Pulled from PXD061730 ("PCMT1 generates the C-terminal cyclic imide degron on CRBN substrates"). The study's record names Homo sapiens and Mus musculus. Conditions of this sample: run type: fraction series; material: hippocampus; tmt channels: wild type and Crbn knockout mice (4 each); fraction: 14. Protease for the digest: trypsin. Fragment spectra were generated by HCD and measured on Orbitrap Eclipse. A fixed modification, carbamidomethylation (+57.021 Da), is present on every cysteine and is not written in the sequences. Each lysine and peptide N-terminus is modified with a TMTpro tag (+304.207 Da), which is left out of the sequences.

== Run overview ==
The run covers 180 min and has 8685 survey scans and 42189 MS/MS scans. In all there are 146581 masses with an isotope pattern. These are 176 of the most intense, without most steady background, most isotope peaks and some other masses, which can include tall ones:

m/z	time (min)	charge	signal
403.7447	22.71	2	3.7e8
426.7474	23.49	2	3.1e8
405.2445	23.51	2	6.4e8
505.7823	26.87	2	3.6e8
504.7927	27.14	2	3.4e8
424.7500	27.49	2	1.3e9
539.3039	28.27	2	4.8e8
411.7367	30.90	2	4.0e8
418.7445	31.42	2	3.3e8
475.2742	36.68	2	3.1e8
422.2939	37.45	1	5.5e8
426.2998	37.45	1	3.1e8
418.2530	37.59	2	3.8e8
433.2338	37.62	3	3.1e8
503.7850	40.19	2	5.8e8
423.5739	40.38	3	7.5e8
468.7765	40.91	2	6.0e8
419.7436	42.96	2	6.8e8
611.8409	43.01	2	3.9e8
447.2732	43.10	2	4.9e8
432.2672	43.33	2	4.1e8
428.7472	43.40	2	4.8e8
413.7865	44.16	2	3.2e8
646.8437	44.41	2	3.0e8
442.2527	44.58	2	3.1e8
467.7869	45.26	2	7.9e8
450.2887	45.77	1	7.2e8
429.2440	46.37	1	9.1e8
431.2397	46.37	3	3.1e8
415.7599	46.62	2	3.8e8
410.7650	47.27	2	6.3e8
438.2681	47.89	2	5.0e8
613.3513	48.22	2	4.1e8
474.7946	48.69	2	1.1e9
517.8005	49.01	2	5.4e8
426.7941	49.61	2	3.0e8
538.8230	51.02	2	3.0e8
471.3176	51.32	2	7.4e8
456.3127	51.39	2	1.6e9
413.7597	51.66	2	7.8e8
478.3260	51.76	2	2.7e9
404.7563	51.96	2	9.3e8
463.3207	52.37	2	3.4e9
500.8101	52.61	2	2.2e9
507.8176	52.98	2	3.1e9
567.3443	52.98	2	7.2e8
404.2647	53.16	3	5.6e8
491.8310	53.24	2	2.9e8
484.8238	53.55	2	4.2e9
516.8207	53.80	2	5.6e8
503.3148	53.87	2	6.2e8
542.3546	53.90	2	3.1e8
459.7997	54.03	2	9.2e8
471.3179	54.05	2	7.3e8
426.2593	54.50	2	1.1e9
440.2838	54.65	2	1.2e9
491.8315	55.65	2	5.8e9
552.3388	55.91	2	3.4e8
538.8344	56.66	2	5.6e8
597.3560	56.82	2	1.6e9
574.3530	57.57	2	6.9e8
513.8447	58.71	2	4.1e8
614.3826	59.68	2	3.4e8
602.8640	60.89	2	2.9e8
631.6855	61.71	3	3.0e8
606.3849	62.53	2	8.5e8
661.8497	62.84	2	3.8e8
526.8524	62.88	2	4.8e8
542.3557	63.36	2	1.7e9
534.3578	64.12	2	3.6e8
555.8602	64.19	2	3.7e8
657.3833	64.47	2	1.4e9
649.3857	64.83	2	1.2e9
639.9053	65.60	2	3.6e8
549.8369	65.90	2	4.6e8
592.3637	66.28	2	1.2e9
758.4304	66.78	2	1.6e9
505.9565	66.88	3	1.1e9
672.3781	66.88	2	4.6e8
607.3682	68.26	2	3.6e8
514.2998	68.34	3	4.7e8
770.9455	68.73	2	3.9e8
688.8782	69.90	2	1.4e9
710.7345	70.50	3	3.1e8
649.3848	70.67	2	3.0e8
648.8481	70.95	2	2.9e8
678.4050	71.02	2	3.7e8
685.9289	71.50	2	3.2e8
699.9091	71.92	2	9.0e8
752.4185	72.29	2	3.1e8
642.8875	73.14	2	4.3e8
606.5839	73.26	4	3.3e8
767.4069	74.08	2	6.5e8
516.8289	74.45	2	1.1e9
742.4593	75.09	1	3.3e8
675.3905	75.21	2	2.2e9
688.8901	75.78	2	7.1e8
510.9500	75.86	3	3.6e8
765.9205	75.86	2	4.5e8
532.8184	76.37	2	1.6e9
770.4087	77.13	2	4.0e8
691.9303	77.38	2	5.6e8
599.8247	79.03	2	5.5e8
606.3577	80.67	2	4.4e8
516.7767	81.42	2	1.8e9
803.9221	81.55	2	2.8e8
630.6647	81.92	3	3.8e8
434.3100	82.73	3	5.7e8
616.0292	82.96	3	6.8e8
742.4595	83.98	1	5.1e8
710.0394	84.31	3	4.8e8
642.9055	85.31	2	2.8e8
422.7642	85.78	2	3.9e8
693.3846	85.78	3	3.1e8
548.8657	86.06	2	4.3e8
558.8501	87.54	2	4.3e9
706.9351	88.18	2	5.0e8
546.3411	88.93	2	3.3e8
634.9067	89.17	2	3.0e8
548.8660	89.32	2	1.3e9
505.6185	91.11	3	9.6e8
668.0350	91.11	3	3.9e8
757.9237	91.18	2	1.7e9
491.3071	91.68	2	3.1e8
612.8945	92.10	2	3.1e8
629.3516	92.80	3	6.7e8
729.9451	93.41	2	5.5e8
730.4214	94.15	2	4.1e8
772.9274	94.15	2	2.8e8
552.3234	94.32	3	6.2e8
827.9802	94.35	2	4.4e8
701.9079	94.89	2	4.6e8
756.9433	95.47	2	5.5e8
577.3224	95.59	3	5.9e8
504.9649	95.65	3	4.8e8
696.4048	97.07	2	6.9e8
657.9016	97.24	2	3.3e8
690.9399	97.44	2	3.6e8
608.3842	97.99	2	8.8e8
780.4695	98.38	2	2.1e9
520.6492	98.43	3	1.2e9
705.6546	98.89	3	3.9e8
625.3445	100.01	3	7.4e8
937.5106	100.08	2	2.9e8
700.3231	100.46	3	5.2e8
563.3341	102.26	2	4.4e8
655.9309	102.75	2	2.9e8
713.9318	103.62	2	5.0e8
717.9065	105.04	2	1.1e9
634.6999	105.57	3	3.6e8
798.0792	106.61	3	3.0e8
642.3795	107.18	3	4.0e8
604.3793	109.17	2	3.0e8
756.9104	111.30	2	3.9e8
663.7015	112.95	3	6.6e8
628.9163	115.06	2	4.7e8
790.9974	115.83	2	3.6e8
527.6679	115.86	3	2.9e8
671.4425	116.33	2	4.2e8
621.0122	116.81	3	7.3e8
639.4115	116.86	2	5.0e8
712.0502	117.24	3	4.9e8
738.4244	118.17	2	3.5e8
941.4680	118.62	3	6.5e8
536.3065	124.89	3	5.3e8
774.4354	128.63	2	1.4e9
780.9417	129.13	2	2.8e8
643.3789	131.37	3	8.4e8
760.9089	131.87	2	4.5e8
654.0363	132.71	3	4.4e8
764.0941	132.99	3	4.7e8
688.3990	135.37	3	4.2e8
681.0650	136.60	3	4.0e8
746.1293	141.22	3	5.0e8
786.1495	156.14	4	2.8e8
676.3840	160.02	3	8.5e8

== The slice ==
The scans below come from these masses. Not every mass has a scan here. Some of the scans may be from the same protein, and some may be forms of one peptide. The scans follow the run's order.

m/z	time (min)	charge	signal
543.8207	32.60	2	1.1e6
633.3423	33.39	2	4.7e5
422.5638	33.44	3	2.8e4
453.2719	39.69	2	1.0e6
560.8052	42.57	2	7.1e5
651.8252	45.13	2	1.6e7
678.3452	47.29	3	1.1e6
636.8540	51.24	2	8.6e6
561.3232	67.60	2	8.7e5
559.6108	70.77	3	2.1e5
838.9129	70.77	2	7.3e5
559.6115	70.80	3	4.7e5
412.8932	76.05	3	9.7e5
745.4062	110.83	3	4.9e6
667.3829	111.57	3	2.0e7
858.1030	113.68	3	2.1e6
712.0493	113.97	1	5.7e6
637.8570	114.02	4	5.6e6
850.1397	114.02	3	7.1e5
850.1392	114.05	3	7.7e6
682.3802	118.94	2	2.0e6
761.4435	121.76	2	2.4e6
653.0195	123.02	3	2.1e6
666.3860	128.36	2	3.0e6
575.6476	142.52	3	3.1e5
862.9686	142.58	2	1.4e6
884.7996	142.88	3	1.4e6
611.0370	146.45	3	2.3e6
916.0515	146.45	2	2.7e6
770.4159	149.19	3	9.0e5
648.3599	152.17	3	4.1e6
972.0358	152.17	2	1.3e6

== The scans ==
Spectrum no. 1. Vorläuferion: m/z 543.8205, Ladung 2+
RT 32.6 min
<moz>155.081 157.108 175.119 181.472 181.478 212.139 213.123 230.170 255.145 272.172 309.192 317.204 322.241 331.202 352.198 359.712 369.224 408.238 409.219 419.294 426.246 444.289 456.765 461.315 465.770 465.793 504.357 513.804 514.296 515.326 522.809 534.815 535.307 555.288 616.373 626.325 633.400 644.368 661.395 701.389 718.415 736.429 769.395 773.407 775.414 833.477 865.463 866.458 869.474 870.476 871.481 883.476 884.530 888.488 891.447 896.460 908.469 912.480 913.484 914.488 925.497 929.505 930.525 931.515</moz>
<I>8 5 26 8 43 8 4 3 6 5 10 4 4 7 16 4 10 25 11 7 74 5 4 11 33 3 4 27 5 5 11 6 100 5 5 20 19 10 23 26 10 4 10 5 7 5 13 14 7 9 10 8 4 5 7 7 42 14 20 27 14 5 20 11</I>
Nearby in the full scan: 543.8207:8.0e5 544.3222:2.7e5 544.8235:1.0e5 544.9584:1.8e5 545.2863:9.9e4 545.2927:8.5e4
Fragment assignments:
- internal GP, 155.081
- y1-H2O, 157.108
- y1, 175.119
- y2-NH3, 255.145
- y2, 272.172
- y3-NH3, 352.198
- b4(2+), 359.712
- y3, 369.224
- b5(2+), 408.238
- y4-NH3, 409.219
- y4, 426.246
- b6(2+), 456.765
- b1, 461.315
- a2, 504.357
- b2-NH3, 515.326
- prec-H2O(2+), 534.815
- prec-NH3(2+), 535.307
- y5, 555.288
- y6, 626.325
- a3, 633.400
- b3-NH3, 644.368
- b3, 661.395
- b4-NH3, 701.389
- b4, 718.415
ID: RAEGPPR
ID confidence: firm

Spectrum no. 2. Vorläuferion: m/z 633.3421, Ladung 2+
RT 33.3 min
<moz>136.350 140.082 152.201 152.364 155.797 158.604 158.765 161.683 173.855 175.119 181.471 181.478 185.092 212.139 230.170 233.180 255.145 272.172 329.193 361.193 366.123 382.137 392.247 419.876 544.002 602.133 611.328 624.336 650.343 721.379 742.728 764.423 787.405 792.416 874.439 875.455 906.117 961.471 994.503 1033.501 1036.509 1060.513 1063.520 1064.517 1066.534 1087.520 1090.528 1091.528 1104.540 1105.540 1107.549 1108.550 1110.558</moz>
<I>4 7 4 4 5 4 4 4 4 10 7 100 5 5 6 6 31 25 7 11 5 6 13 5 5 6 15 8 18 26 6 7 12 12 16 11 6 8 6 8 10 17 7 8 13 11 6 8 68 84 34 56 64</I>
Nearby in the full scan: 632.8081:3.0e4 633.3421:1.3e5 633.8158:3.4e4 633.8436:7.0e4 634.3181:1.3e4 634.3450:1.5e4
Fragment assignments:
- y1, 175.119
- y2-NH3, 255.145
- y2, 272.172
- b1, 392.247
- prec-H2O(2+), 624.336
- b5, 650.343
- b6, 721.379
- a7, 764.423
- y9, 787.405
- b7, 792.416
- y10, 874.439
- b8-H2O, 875.455
- b9, 994.503
ID: SSGGGAATTPR
ID confidence: firm

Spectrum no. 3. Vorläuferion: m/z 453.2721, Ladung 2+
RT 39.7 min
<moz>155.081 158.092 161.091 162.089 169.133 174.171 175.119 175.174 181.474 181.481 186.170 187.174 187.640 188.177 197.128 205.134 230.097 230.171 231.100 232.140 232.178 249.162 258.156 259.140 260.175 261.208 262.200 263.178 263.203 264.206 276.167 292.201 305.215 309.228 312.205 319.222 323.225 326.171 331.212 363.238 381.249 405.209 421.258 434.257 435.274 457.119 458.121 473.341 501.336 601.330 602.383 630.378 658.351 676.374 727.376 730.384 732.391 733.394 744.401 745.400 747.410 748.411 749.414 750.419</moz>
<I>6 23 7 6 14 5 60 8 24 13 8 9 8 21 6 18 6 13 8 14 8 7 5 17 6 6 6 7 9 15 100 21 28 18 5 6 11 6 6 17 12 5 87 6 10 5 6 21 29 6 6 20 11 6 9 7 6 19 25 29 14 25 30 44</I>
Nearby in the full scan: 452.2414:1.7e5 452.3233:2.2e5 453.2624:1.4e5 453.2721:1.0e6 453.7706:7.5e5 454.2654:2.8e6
Fragment assignments: nothing assigned
ID: no reliable match

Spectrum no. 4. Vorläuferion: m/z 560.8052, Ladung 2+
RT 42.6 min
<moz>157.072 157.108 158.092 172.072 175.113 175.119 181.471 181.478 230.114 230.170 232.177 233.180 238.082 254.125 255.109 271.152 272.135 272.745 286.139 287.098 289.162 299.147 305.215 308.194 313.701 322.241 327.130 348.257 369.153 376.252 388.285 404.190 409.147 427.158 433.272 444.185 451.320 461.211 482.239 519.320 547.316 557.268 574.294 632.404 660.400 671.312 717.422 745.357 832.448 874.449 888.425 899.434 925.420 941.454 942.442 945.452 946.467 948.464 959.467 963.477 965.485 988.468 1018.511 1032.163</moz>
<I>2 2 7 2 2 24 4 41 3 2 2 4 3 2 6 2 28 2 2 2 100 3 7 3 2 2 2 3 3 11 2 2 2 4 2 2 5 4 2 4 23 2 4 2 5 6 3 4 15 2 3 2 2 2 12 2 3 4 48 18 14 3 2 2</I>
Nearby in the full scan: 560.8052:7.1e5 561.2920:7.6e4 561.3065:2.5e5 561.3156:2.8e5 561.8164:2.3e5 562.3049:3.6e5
Fragment assignments:
- y1-H2O, 157.108
- y1-NH3, 158.092
- internal GN, 172.072
- y1, 175.119
- y2-H2O, 271.152
- y2-NH3, 272.135
- internal IGD, 286.139
- internal GDN, 287.098
- y2, 289.162
- whole tag, 305.215
- a1, 348.257
- b1, 376.252
- y3, 404.190
- b2, 433.272
- y4-NH3, 444.185
- y4, 461.211
- a3, 519.320
- b3, 547.316
- y5-NH3, 557.268
- y5, 574.294
- a4, 632.404
- b4, 660.400
- y6-NH3, 671.312
- b5, 717.422
- y7, 745.357
- b6, 832.448
ID: AGNIGDNR
ID confidence: firm

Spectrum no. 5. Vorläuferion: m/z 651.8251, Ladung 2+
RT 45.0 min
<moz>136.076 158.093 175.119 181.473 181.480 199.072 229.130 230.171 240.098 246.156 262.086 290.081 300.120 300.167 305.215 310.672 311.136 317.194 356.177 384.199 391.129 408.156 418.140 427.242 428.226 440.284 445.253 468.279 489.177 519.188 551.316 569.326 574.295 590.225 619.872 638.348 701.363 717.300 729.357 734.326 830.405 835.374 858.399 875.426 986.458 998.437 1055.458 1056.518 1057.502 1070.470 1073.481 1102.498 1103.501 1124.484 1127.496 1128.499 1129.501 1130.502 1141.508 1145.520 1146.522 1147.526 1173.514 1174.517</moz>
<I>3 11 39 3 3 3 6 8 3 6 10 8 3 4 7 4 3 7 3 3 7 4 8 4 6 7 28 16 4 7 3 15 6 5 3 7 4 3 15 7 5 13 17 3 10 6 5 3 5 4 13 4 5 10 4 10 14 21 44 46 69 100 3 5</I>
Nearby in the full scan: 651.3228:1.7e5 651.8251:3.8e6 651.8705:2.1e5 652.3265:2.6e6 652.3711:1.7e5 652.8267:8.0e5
Fragment assignments:
- immonium Y, 136.076
- y1-NH3, 158.093
- y1, 175.119
- y2-NH3, 229.130
- y2, 246.156
- y3-NH3, 300.167
- whole tag, 305.215
- y3, 317.194
- internal TCE, 391.129
- internal CEQ, 418.140
- y4-H2O, 427.242
- y4-NH3, 428.226
- a1, 440.284
- y4, 445.253
- b1, 468.279
- internal CEQA, 489.177
- internal TCEQ, 519.188
- b2-H2O, 551.316
- b2, 569.326
- y5, 574.295
- a3, 701.363
- y6-NH3, 717.300
- b3, 729.357
- y6, 734.326
- a4, 830.405
- y7, 835.374
- b4, 858.399
- b5, 986.458
- b6, 1057.502
ID: YTCEQAAR
ID confidence: firm

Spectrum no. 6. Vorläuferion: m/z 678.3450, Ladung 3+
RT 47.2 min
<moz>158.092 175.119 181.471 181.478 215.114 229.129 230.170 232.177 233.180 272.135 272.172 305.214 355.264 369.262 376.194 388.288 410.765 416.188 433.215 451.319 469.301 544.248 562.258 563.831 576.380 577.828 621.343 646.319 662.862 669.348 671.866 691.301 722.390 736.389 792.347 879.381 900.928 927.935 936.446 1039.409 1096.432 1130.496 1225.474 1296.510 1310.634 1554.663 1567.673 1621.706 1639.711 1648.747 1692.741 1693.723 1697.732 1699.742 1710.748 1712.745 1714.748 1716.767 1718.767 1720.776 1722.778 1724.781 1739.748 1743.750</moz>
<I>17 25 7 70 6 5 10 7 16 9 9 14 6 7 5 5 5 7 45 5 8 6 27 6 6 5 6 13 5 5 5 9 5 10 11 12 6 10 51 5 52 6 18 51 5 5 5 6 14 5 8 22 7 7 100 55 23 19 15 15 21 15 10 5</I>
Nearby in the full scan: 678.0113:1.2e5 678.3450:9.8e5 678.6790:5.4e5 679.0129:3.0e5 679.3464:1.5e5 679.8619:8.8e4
Fragment assignments:
- y1-NH3, 158.092
- y1, 175.119
- y2-NH3, 215.114
- y3-NH3, 272.135
- whole tag, 305.214
- b1(2+), 369.262
- y4, 376.194
- y5-NH3, 416.188
- y5, 433.215
- b3(2+), 469.301
- y6-H2O, 544.248
- y6, 562.258
- b5(2+), 577.828
- b6(2+), 621.343
- b7-H2O(2+), 662.862
- b7(2+), 671.866
- y7, 691.301
- b8(2+), 736.389
- y8, 792.347
- y9, 879.381
- y10, 1039.409
- y11, 1096.432
- y12, 1225.474
- y13, 1296.510
ID: KAEGCSTEEGSGGR
ID confidence: firm

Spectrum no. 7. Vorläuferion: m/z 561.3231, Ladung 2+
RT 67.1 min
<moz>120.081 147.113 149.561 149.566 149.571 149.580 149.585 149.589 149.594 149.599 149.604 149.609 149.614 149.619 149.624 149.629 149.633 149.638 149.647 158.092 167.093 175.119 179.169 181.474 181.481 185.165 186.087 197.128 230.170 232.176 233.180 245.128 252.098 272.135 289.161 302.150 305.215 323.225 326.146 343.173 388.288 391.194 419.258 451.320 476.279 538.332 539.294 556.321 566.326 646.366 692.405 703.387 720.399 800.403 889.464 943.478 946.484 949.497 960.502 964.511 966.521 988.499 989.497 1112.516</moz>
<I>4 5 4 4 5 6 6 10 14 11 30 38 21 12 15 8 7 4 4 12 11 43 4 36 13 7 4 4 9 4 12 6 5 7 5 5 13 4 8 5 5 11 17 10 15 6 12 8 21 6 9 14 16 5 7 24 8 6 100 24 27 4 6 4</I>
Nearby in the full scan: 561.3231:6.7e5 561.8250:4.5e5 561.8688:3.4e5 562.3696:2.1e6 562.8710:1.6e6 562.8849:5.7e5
Fragment assignments:
- immonium F, 120.081
- y1-NH3, 158.092
- y1, 175.119
- y2-NH3, 272.135
- y2, 289.161
- whole tag, 305.215
- b1, 419.258
- b2, 476.279
- y5, 646.366
- a4, 692.405
- y6, 703.387
- b4, 720.399
ID: NGPFINR
ID confidence: firm

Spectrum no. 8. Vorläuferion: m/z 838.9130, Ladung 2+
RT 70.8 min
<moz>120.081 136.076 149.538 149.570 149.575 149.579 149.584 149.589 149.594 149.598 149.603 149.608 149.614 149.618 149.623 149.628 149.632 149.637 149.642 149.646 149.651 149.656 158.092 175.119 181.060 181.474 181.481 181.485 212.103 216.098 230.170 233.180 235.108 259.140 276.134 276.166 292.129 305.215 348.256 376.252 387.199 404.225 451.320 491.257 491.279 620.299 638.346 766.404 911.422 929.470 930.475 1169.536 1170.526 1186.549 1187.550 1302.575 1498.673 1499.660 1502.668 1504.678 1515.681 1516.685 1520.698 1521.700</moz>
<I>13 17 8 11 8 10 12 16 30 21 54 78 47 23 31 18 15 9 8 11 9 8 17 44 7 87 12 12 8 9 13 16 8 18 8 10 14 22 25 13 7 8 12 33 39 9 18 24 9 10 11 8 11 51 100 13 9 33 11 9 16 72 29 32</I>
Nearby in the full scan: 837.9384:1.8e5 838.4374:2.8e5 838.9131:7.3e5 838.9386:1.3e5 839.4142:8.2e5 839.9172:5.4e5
Fragment assignments:
- immonium F, 120.081
- immonium Y, 136.076
- y1-NH3, 158.092
- y1, 175.119
- y2-NH3, 259.140
- y2, 276.166
- whole tag, 305.215
- a1, 348.256
- b1, 376.252
- y3-NH3, 387.199
- y3, 404.225
- y4, 491.257
- b2, 491.279
- y5, 620.299
- b3, 638.346
- b4, 766.404
- y7, 911.422
- b5, 929.470
- b5 13C, 930.475
- b7-NH3, 1169.536
ID: ADFQYQESQTR
ID confidence: firm

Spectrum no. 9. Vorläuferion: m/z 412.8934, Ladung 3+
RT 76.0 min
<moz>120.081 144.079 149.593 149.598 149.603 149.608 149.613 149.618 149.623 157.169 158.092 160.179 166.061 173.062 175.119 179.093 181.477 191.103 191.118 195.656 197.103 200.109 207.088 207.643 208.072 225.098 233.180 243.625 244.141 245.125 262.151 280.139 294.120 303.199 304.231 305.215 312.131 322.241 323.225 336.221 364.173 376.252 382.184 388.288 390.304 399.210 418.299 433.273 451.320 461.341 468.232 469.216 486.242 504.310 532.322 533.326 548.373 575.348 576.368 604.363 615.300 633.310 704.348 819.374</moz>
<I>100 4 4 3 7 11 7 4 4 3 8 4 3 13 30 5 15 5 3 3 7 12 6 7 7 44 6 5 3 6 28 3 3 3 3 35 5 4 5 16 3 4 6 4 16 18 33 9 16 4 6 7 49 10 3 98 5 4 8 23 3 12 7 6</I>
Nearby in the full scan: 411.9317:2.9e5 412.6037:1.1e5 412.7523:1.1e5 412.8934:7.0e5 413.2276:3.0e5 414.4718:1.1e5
Fragment assignments:
- immonium F, 120.081
- y1-NH3, 158.092
- y1, 175.119
- y3-H2O(2+), 191.103
- internal SH-CO, 197.103
- y3(2+), 200.109
- internal SH-H2O, 207.088
- internal SH, 225.098
- y4(2+), 243.625
- y2-H2O, 244.141
- y2-NH3, 245.125
- y2, 262.151
- internal SHS-H2O, 294.120
- whole tag, 305.215
- internal SHS, 312.131
- y3-NH3, 382.184
- a1, 390.304
- y3, 399.210
- b1, 418.299
- y4-H2O, 468.232
- y4-NH3, 469.216
- y4, 486.242
- b2, 533.326
- a3, 576.368
- b3, 604.363
- y5-H2O, 615.300
- y5, 633.310
- y6, 704.348
- y7, 819.374
ID: LDAFSHSR
ID confidence: firm

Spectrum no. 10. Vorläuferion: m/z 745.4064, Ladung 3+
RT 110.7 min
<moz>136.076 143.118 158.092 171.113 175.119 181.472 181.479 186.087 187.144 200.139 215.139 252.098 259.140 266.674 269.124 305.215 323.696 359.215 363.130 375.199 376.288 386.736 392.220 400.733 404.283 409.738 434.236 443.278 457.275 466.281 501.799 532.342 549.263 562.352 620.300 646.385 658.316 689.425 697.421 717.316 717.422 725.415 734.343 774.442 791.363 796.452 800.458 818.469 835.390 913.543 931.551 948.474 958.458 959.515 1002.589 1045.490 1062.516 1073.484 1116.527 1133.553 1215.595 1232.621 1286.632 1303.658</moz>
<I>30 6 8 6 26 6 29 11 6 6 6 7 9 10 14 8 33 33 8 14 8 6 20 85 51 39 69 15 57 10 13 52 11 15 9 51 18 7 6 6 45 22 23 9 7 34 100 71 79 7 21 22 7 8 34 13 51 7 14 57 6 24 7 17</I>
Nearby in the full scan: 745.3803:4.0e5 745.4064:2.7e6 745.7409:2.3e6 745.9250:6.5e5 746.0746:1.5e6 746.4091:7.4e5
Fragment assignments:
- internal AV-CO, 143.118
- y1-NH3, 158.092
- internal AV, 171.113
- y1, 175.119
- internal NA, 186.087
- internal TL-CO, 187.144
- internal TL, 215.139
- y2-NH3, 259.140
- whole tag, 305.215
- a1, 376.288
- b1, 404.283
- y4, 434.236
- b2, 532.342
- y5, 549.263
- y6, 620.300
- b3, 646.385
- a4, 689.425
- y7-NH3, 717.316
- b4, 717.422
- y7, 734.343
- b5-H2O, 800.458
- b5, 818.469
- y8, 835.390
- b6-H2O, 913.543
- b6, 931.551
- y9, 948.474
- b7, 1002.589
- y10-NH3, 1045.490
- y10, 1062.516
- y11-NH3, 1116.527
- y11, 1133.553
- y12-NH3, 1215.595
- y12, 1232.621
- y13-NH3, 1286.632
- y13, 1303.658
ID: VQNATLAVANITNADSATR
ID confidence: firm

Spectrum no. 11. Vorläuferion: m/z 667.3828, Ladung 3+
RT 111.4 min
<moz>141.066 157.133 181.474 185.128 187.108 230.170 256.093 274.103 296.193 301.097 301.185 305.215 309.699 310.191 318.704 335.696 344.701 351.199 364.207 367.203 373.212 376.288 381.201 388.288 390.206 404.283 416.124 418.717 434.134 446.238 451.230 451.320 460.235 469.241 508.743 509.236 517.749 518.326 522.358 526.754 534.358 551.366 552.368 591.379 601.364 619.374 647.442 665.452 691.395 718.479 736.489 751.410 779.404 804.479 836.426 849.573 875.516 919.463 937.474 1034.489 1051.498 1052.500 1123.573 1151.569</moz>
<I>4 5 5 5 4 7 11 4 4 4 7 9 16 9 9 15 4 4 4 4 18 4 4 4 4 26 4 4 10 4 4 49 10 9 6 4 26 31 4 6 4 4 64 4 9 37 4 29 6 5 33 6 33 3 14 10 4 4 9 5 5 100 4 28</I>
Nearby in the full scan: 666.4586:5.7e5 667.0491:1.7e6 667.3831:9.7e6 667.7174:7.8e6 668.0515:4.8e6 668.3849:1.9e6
Fragment assignments:
- internal IA-CO, 157.133
- internal IA, 185.128
- internal GTD-H2O, 256.093
- internal GTD, 274.103
- whole tag, 305.215
- a1, 376.288
- b1, 404.283
- internal CGTD, 434.134
- y1, 451.320
- b2, 518.326
- y2-H2O, 534.358
- y2, 552.368
- a3, 591.379
- b3-H2O, 601.364
- b3, 619.374
- y3-H2O, 647.442
- y3, 665.452
- y10(2+), 691.395
- y4-H2O, 718.479
- y4, 736.489
- a4, 751.410
- b4, 779.404
- b5, 836.426
- y5, 849.573
- b6-H2O, 919.463
- b6, 937.474
- b7-H2O, 1034.489
- b7, 1052.500
- a8, 1123.573
- b8, 1151.569
ID: VNTCGTDVIALTK
ID confidence: firm

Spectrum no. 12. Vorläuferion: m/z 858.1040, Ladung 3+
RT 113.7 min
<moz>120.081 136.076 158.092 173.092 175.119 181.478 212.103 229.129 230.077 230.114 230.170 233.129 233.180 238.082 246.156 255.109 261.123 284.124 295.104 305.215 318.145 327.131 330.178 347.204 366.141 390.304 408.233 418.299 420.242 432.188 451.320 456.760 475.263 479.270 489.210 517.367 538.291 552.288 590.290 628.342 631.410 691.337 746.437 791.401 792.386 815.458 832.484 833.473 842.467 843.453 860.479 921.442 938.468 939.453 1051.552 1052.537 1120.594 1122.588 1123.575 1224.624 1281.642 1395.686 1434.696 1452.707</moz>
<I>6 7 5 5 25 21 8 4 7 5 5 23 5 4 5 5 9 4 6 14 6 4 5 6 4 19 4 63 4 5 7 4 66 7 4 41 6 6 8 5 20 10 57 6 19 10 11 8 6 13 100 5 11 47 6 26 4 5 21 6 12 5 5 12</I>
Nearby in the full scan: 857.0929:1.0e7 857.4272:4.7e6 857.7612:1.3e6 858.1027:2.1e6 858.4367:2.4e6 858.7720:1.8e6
Fragment assignments:
- immonium F, 120.081
- immonium Y, 136.076
- y1-NH3, 158.092
- internal TA, 173.092
- y1, 175.119
- internal NP, 212.103
- y2-NH3, 229.129
- internal ND, 230.077
- internal GTA, 230.114
- internal PY-CO, 233.129
- y2, 246.156
- internal PY, 261.123
- whole tag, 305.215
- internal PYG, 318.145
- internal DNP, 327.131
- y3-NH3, 330.178
- y3, 347.204
- a1, 390.304
- b1, 418.299
- internal NPYG, 432.188
- y5, 475.263
- internal PYGNG, 489.210
- b2, 517.367
- y6, 590.290
- b3, 631.410
- y7, 691.337
- b4, 746.437
- y8, 792.386
- a5, 832.484
- b5-H2O, 842.467
- b5-NH3, 843.453
- b5, 860.479
- y9-H2O, 921.442
- y9, 939.453
- y10, 1052.537
- b7, 1120.594
- y11, 1123.575
- y12, 1224.624
- y13, 1281.642
- y14, 1395.686
- y15-H2O, 1434.696
- y15, 1452.707
ID: IVNDNPYGNGTAIFTTN[Deamidated]GATAR
ID confidence: firm

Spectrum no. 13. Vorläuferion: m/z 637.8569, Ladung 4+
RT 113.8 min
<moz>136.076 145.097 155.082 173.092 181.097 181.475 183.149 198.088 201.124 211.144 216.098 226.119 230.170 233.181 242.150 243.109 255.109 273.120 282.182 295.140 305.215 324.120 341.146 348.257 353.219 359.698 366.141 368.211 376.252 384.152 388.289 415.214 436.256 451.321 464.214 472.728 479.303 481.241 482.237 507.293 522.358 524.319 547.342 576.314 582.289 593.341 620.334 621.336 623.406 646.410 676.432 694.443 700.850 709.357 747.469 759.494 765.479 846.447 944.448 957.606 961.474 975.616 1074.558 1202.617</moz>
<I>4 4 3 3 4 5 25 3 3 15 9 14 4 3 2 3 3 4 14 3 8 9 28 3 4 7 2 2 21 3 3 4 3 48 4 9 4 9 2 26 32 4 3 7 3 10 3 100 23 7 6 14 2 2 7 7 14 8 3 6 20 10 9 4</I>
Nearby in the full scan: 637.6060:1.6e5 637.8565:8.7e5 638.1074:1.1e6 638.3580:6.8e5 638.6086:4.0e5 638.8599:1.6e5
Fragment assignments:
- internal AT-CO, 145.097
- internal AT-H2O, 155.082
- internal AT, 173.092
- internal PI-CO, 183.149
- internal NT-H2O, 198.088
- internal PI, 211.144
- internal NT, 216.098
- internal PQ, 226.119
- internal LQ, 242.150
- internal QN, 243.109
- internal NTG-H2O, 255.109
- internal NTG, 273.120
- internal PIA, 282.182
- whole tag, 305.215
- internal PQD, 341.146
- a1, 348.257
- internal PIAA, 353.219
- b1, 376.252
- y1, 451.321
- a2, 479.303
- b2, 507.293
- y2, 522.358
- internal PQDLQ, 582.289
- a3, 593.341
- b3, 621.336
- y3, 623.406
- y4-H2O, 676.432
- y4, 694.443
- y5-H2O, 747.469
- y5, 765.479
- b5, 846.447
- b6-NH3, 944.448
- y7-H2O, 957.606
- b6, 961.474
- y7, 975.616
- b7, 1074.558
- b8, 1202.617
ID: AMNPQDLQNTGVPIAATAK
ID confidence: firm

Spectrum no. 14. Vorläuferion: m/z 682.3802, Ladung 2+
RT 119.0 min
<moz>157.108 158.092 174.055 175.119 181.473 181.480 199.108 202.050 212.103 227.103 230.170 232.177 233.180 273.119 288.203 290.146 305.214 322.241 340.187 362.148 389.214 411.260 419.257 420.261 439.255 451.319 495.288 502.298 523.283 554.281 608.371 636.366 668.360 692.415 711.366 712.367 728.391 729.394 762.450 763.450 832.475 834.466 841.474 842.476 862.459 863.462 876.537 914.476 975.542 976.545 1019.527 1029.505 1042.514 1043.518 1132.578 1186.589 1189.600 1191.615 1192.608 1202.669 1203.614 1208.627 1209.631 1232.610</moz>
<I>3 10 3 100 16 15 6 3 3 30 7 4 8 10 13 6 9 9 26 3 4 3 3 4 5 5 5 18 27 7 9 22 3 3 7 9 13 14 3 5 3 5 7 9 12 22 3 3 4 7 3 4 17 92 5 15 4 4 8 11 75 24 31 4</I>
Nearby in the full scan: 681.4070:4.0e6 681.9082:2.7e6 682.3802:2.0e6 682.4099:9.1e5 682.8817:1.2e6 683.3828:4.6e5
Fragment assignments:
- y1-H2O, 157.108
- y1-NH3, 158.092
- y1, 175.119
- y2-NH3, 273.119
- y2, 290.146
- whole tag, 305.214
- internal LPE, 340.187
- y3, 389.214
- internal PELV, 439.255
- a1, 495.288
- y4, 502.298
- b1, 523.283
- internal PELVD, 554.281
- a2, 608.371
- b2, 636.366
- y6-NH3, 711.366
- y6, 728.391
- a4, 834.466
- y7, 841.474
- b4, 862.459
- b5, 975.542
ID: W[Dioxidation]LPELVDR
ID confidence: good

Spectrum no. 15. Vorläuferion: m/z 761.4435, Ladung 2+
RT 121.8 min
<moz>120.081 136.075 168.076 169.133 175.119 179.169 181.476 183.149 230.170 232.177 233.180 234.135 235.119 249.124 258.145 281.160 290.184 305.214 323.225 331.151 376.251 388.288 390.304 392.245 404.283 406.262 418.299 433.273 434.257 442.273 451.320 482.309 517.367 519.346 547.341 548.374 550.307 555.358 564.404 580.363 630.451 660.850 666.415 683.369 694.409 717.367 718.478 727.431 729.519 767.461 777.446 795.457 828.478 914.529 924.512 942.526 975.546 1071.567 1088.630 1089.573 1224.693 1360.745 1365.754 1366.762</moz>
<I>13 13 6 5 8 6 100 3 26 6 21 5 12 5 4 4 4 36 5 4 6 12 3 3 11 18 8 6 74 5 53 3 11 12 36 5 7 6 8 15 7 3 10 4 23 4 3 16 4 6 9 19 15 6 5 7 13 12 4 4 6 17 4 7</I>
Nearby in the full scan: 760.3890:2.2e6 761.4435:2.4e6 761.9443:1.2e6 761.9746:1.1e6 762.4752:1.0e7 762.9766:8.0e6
Fragment assignments:
- immonium F, 120.081
- internal FT, 249.124
- whole tag, 305.214
- a1, 406.262
- b1, 434.257
- y1, 451.320
- a2, 519.346
- b2, 547.341
- y2, 580.363
- a3, 666.415
- b3, 694.409
- y3, 727.431
- a4, 767.461
- b4-H2O, 777.446
- b4, 795.457
- y4, 828.478
- a5, 914.529
- b5-H2O, 924.512
- b5, 942.526
- y5, 975.546
- b6, 1071.567
- y6, 1088.630
ID: EIFTFEK
ID confidence: firm

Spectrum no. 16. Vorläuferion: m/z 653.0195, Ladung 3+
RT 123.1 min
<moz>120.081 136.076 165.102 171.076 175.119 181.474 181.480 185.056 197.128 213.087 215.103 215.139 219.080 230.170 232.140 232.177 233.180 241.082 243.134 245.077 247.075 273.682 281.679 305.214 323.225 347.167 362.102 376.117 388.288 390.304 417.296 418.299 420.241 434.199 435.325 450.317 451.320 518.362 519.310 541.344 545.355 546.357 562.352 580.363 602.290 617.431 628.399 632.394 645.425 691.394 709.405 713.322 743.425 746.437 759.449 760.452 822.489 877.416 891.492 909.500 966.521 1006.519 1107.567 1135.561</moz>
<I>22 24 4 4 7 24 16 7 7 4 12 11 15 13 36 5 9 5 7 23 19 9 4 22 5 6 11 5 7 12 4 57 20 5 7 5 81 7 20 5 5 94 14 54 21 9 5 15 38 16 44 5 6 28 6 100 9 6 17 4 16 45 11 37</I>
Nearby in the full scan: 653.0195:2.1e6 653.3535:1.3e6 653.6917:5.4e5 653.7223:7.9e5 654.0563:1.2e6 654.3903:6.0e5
Fragment assignments:
- internal VD, 215.103
- internal EL-CO, 215.139
- internal DM-CO, 219.080
- internal EL, 243.134
- internal DE, 245.077
- internal DM, 247.075
- y2-H2O(2+), 281.679
- whole tag, 305.214
- internal DMD, 362.102
- internal MDE, 376.117
- a1, 390.304
- b1, 418.299
- y1, 451.320
- a2, 518.362
- b2, 546.357
- y2-H2O, 562.352
- y2, 580.363
- a3, 617.431
- b3-NH3, 628.399
- b3, 645.425
- y3-H2O, 691.394
- y3, 709.405
- b4-NH3, 743.425
- b4, 760.452
- y4, 822.489
- b5, 891.492
- b6, 1006.519
- a7, 1107.567
- b7, 1135.561
ID: LQVDMDELEEK
ID confidence: firm

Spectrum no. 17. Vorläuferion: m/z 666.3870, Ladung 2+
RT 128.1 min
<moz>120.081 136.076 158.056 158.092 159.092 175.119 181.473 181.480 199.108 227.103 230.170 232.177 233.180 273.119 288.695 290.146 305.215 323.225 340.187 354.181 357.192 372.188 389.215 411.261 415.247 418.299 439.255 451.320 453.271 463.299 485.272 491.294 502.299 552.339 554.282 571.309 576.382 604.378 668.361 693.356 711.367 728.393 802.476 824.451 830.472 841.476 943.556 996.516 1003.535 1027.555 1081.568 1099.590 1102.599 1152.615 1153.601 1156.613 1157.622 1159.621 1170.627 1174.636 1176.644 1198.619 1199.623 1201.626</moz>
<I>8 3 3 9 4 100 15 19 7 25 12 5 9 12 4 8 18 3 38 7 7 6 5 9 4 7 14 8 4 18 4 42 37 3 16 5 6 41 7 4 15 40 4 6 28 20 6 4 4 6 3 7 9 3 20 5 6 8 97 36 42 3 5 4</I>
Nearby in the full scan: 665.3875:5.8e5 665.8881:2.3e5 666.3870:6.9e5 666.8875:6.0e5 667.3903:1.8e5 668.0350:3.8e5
Compared with scan 14, the neutral mass is about 31.99 Da lighter. Shared peaks include scan 14's y1, y2, y3, y4, y6 and y7. Moved by the same mass: scan 14's b1 to 491.294, b2 to 604.378, b4 to 830.472, b5 to 943.556.
Fragment assignments:
- y1-NH3, 158.092
- immonium W, 159.092
- y1, 175.119
- internal PE-CO, 199.108
- internal PE, 227.103
- y2-NH3, 273.119
- y2, 290.146
- whole tag, 305.215
- internal LPE, 340.187
- y3-NH3, 372.188
- y3, 389.215
- internal PELV, 439.255
- internal LPEL, 453.271
- a1, 463.299
- y4-NH3, 485.272
- b1, 491.294
- y4, 502.299
- internal PELVD, 554.282
- a2, 576.382
- b2, 604.378
- y6-NH3, 711.367
- y6, 728.393
- a4, 802.476
- y7-NH3, 824.451
- b4, 830.472
- y7, 841.476
- b5, 943.556
ID: WLPELVDR
ID confidence: firm

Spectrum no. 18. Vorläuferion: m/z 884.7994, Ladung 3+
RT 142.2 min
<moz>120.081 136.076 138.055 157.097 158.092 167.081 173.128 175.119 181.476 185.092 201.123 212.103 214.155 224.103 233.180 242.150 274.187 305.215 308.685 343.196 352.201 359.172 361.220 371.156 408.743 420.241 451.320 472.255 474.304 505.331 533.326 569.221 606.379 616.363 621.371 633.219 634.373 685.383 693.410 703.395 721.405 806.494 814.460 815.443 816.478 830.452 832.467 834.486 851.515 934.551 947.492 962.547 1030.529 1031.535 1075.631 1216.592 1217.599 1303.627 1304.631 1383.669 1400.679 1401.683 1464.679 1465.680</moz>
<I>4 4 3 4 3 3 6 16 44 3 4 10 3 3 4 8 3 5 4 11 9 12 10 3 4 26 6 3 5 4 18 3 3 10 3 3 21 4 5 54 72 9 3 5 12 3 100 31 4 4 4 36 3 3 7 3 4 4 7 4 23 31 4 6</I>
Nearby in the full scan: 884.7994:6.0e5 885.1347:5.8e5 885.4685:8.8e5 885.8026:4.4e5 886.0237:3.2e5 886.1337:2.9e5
Fragment assignments:
- immonium F, 120.081
- internal PS-CO, 157.097
- y1-NH3, 158.092
- internal PS-H2O, 167.081
- internal SI-CO, 173.128
- y1, 175.119
- internal PS, 185.092
- internal SI, 201.123
- internal PN, 212.103
- internal IQ-CO, 214.155
- internal IQ, 242.150
- y2, 274.187
- whole tag, 305.215
- internal PNF, 359.172
- y3, 361.220
- internal PSGE, 371.156
- b1, 420.241
- internal PNFI, 472.255
- y4, 474.304
- a2, 505.331
- b2, 533.326
- a3, 606.379
- b3-H2O, 616.363
- y5, 621.371
- internal PSGEM[Oxidation]D, 633.219
- b3, 634.373
- a4, 693.410
- b4-H2O, 703.395
- b4, 721.405
- a5, 806.494
- y7-H2O, 814.460
- y7-NH3, 815.443
- b5-H2O, 816.478
- y7, 832.467
- b5, 834.486
- a6, 934.551
- y8, 947.492
- b6, 962.547
- y9-CH4SO, 1030.529
- y9-CH4SO 13C, 1031.535
- b7, 1075.631
- y11-CH4SO, 1216.592
- y11-CH4SO 13C, 1217.599
- y12-CH4SO, 1303.627
- y12-CH4SO 13C, 1304.631
- y13-CH4SO, 1400.679
- y13-CH4SO 13C, 1401.683
- y13, 1464.679
- y13 13C, 1465.680
ID: DLTSIQLLPSGEM[Oxidation]DPNFISVR
ID confidence: firm

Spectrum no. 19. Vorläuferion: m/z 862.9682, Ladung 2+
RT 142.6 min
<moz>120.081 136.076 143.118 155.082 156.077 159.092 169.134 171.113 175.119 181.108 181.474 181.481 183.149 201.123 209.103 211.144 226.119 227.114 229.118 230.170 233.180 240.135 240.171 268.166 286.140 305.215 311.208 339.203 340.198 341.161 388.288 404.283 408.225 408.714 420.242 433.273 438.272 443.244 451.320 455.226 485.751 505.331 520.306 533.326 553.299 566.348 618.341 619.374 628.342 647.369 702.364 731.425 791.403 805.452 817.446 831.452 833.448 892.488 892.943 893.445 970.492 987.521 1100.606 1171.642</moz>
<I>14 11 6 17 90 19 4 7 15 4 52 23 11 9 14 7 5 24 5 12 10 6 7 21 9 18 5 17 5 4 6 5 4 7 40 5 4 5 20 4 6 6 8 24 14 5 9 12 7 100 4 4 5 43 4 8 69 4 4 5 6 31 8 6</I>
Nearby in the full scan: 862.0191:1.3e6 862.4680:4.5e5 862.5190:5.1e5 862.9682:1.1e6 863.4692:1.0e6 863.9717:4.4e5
Fragment assignments:
- internal GL-CO, 143.118
- internal PG, 155.082
- y1, 156.077
- immonium W, 159.092
- internal GL, 171.113
- internal DL-CO, 201.123
- y2-H2O, 209.103
- y2, 227.114
- internal DL, 229.118
- internal PGL, 268.166
- internal AVD, 286.140
- whole tag, 305.215
- internal PGLA, 339.203
- y3, 340.198
- internal WPG, 341.161
- b1, 420.242
- internal PGLAV, 438.272
- y4, 455.226
- a2, 505.331
- b2, 533.326
- internal PGLAVD, 553.299
- a3, 619.374
- b3, 647.369
- a4, 805.452
- b4, 833.448
- y9, 892.488
- b6-NH3, 970.492
- b6, 987.521
- b7, 1100.606
- b8, 1171.642
ID: DLNWPGLAVDLAH
ID confidence: firm

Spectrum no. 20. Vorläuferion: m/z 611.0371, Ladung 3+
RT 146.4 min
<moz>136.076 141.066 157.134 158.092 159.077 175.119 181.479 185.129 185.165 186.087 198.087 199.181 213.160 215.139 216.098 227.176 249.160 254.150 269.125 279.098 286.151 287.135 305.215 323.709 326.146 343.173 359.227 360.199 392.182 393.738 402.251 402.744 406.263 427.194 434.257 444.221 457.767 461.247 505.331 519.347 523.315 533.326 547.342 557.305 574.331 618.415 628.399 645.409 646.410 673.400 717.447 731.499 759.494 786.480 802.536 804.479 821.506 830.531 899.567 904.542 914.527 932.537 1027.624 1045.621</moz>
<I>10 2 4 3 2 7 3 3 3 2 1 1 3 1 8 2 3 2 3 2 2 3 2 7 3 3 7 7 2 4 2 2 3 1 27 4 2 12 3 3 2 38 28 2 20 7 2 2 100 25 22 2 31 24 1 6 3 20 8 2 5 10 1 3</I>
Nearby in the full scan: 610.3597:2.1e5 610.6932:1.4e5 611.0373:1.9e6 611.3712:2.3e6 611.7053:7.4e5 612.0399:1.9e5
Fragment assignments:
- internal AS-H2O, 141.066
- internal LA-CO, 157.134
- y1-NH3, 158.092
- internal AS, 159.077
- y1, 175.119
- internal LA, 185.129
- internal VL-CO, 185.165
- internal GQ, 186.087
- internal SQ-H2O, 198.087
- internal LL-CO, 199.181
- internal VL, 213.160
- internal LT, 215.139
- internal SQ, 216.098
- internal LL, 227.176
- internal ASQ-H2O, 269.125
- y2-NH3, 286.151
- internal ASQ, 287.135
- whole tag, 305.215
- y3-NH3, 343.173
- y3, 360.199
- a1, 406.263
- b1, 434.257
- y4-NH3, 444.221
- y4, 461.247
- a2, 505.331
- b2, 533.326
- y5-NH3, 557.305
- y5, 574.331
- a3, 618.415
- b3-H2O, 628.399
- b3, 646.410
- y6, 673.400
- b4, 717.447
- y7, 786.480
- b5, 804.479
- y8, 899.567
- a6, 904.542
- b6-H2O, 914.527
- b6, 932.537
- y9, 1027.624
- b7, 1045.621
ID: EVLASQLLVLTGQR
ID confidence: firm

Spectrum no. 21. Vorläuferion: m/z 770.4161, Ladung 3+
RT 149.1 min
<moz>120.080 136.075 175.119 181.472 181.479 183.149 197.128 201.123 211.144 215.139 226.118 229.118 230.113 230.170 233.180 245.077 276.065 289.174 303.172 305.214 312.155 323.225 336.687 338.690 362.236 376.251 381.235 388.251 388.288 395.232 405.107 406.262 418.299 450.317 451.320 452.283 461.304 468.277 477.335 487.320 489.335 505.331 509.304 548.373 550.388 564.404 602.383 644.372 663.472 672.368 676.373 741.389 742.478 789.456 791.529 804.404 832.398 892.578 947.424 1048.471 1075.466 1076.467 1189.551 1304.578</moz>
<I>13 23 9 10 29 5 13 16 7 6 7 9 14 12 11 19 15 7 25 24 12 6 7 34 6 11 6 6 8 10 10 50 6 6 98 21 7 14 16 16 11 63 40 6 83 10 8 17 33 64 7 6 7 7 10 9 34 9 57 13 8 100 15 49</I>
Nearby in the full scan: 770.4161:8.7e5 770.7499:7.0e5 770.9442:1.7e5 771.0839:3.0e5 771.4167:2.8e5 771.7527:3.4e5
Fragment assignments:
- immonium F, 120.080
- immonium Y, 136.075
- internal LT-H2O, 197.128
- internal ID-CO, 201.123
- internal LT, 215.139
- internal ID, 229.118
- internal TQ, 230.113
- internal DE, 245.077
- internal CD, 276.065
- whole tag, 305.214
- internal CDE, 405.107
- y1, 451.320
- b1, 452.283
- b2, 509.304
- y2, 550.388
- a3, 644.372
- y3, 663.472
- b3, 672.368
- y4, 791.529
- a4, 804.404
- b4, 832.398
- y5, 892.578
- b5, 947.424
- a6, 1048.471
- b6, 1076.467
- b7, 1189.551
- b8, 1304.578
ID: FGYCDEIDLTQLVK
ID confidence: firm

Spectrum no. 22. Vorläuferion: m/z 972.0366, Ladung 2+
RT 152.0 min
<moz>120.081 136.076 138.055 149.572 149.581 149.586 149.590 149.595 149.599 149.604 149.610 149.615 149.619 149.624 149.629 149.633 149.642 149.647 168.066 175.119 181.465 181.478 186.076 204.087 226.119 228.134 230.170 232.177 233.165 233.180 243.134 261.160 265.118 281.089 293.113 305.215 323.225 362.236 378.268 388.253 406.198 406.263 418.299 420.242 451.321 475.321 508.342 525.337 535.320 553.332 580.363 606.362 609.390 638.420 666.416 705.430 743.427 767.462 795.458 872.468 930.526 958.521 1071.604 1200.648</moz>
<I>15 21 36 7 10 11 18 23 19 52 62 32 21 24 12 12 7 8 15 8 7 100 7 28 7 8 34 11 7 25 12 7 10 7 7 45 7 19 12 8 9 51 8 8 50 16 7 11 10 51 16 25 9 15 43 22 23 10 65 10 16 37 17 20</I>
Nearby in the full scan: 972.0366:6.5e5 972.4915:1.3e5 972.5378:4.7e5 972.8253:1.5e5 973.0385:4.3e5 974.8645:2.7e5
Fragment assignments:
- immonium F, 120.081
- immonium Y, 136.076
- whole tag, 305.215
- a1, 378.268
- internal LEY, 406.198
- b1, 406.263
- y1, 451.321
- a2, 525.337
- b2-H2O, 535.320
- b2, 553.332
- y2, 580.363
- a3, 638.420
- b3, 666.416
- y3, 743.427
- a4, 767.462
- b4, 795.458
- y4, 872.468
- a5, 930.526
- b5, 958.521
- b6, 1071.604
- b7, 1200.648
ID: TFLEYLEYEK
ID confidence: firm

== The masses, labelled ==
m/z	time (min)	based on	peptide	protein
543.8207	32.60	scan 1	RAEGPPR	Mlf2
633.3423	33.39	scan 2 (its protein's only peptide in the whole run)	SSGGGAATTPR	Mex3d (rests on one peptide)
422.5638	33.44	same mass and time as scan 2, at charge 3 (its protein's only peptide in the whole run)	SSGGGAATTPR	Mex3d (rests on one peptide)
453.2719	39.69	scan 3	unknown	-
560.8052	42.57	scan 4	AGNIGDNR	Cpsf1
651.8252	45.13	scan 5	YTCEQAAR	Camk1d
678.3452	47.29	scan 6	KAEGCSTEEGSGGR	Cpsf1
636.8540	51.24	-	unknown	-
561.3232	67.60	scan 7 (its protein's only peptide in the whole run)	NGPFINR	Srbd1 (rests on one peptide)
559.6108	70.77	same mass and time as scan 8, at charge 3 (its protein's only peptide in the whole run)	ADFQYQESQTR	Fam76a (rests on one peptide)
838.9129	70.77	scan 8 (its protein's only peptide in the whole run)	ADFQYQESQTR	Fam76a (rests on one peptide)
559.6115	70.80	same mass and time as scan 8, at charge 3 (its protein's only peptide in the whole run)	ADFQYQESQTR	Fam76a (rests on one peptide)
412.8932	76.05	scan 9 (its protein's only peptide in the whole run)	LDAFSHSR	Trpc3 (rests on one peptide)
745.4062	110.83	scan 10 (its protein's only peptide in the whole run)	VQNATLAVANITNADSATR	Stom (rests on one peptide)
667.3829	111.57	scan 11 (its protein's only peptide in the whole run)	VNTCGTDVIALTK	Borcs7 (rests on one peptide)
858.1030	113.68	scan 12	IVNDNPYGNGTAIFTTN[Deamidated]GATAR	Aldh6a1
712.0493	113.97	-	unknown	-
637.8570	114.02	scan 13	AMNPQDLQNTGVPIAATAK	Rab3gap2
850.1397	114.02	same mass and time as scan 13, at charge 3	AMNPQDLQNTGVPIAATAK	Rab3gap2
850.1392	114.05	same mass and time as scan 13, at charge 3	AMNPQDLQNTGVPIAATAK	Rab3gap2
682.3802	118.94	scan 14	W[Dioxidation]LPELVDR	Aldh6a1
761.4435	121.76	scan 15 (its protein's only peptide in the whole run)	EIFTFEK	Erbin (rests on one peptide)
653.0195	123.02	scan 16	LQVDMDELEEK	Tmf1
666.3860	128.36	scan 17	WLPELVDR	Aldh6a1
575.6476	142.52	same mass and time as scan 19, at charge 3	DLNWPGLAVDLAH	Rab3gap2
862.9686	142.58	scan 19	DLNWPGLAVDLAH	Rab3gap2
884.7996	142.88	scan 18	DLTSIQLLPSGEM[Oxidation]DPNFISVR	Rab3gap2
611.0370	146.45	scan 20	EVLASQLLVLTGQR	Rab3gap2
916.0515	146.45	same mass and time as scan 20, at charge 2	EVLASQLLVLTGQR	Rab3gap2
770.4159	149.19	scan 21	FGYCDEIDLTQLVK	Dbt
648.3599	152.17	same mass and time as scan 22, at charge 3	TFLEYLEYEK	Rab3gap2
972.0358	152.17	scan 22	TFLEYLEYEK	Rab3gap2

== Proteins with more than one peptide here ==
- Scans 4 and 6: 2 peptides of Cleavage and polyadenylation specificity factor subunit 1 (Cpsf1, Q9EPU4). These scans cover residues 607-614 and 910-923 of its 1441 residues.
- Scans 12, 14 and 17: 2 peptides of Methylmalonate-semialdehyde/malonate-semialdehyde dehydrogenase [acylating], mitochondrial (Aldh6a1, Q9EQ20). These scans cover residues 332-339 and 437-458 of its 535 residues.
- Scans 13, 18, 19, 20 and 22: 5 peptides of Rab3 GTPase-activating protein non-catalytic subunit (Rab3gap2, Q8BMG7). These scans cover residues 710-719, 1171-1191, 1224-1236, 1273-1286 and 1316-1334 of its 1366 residues.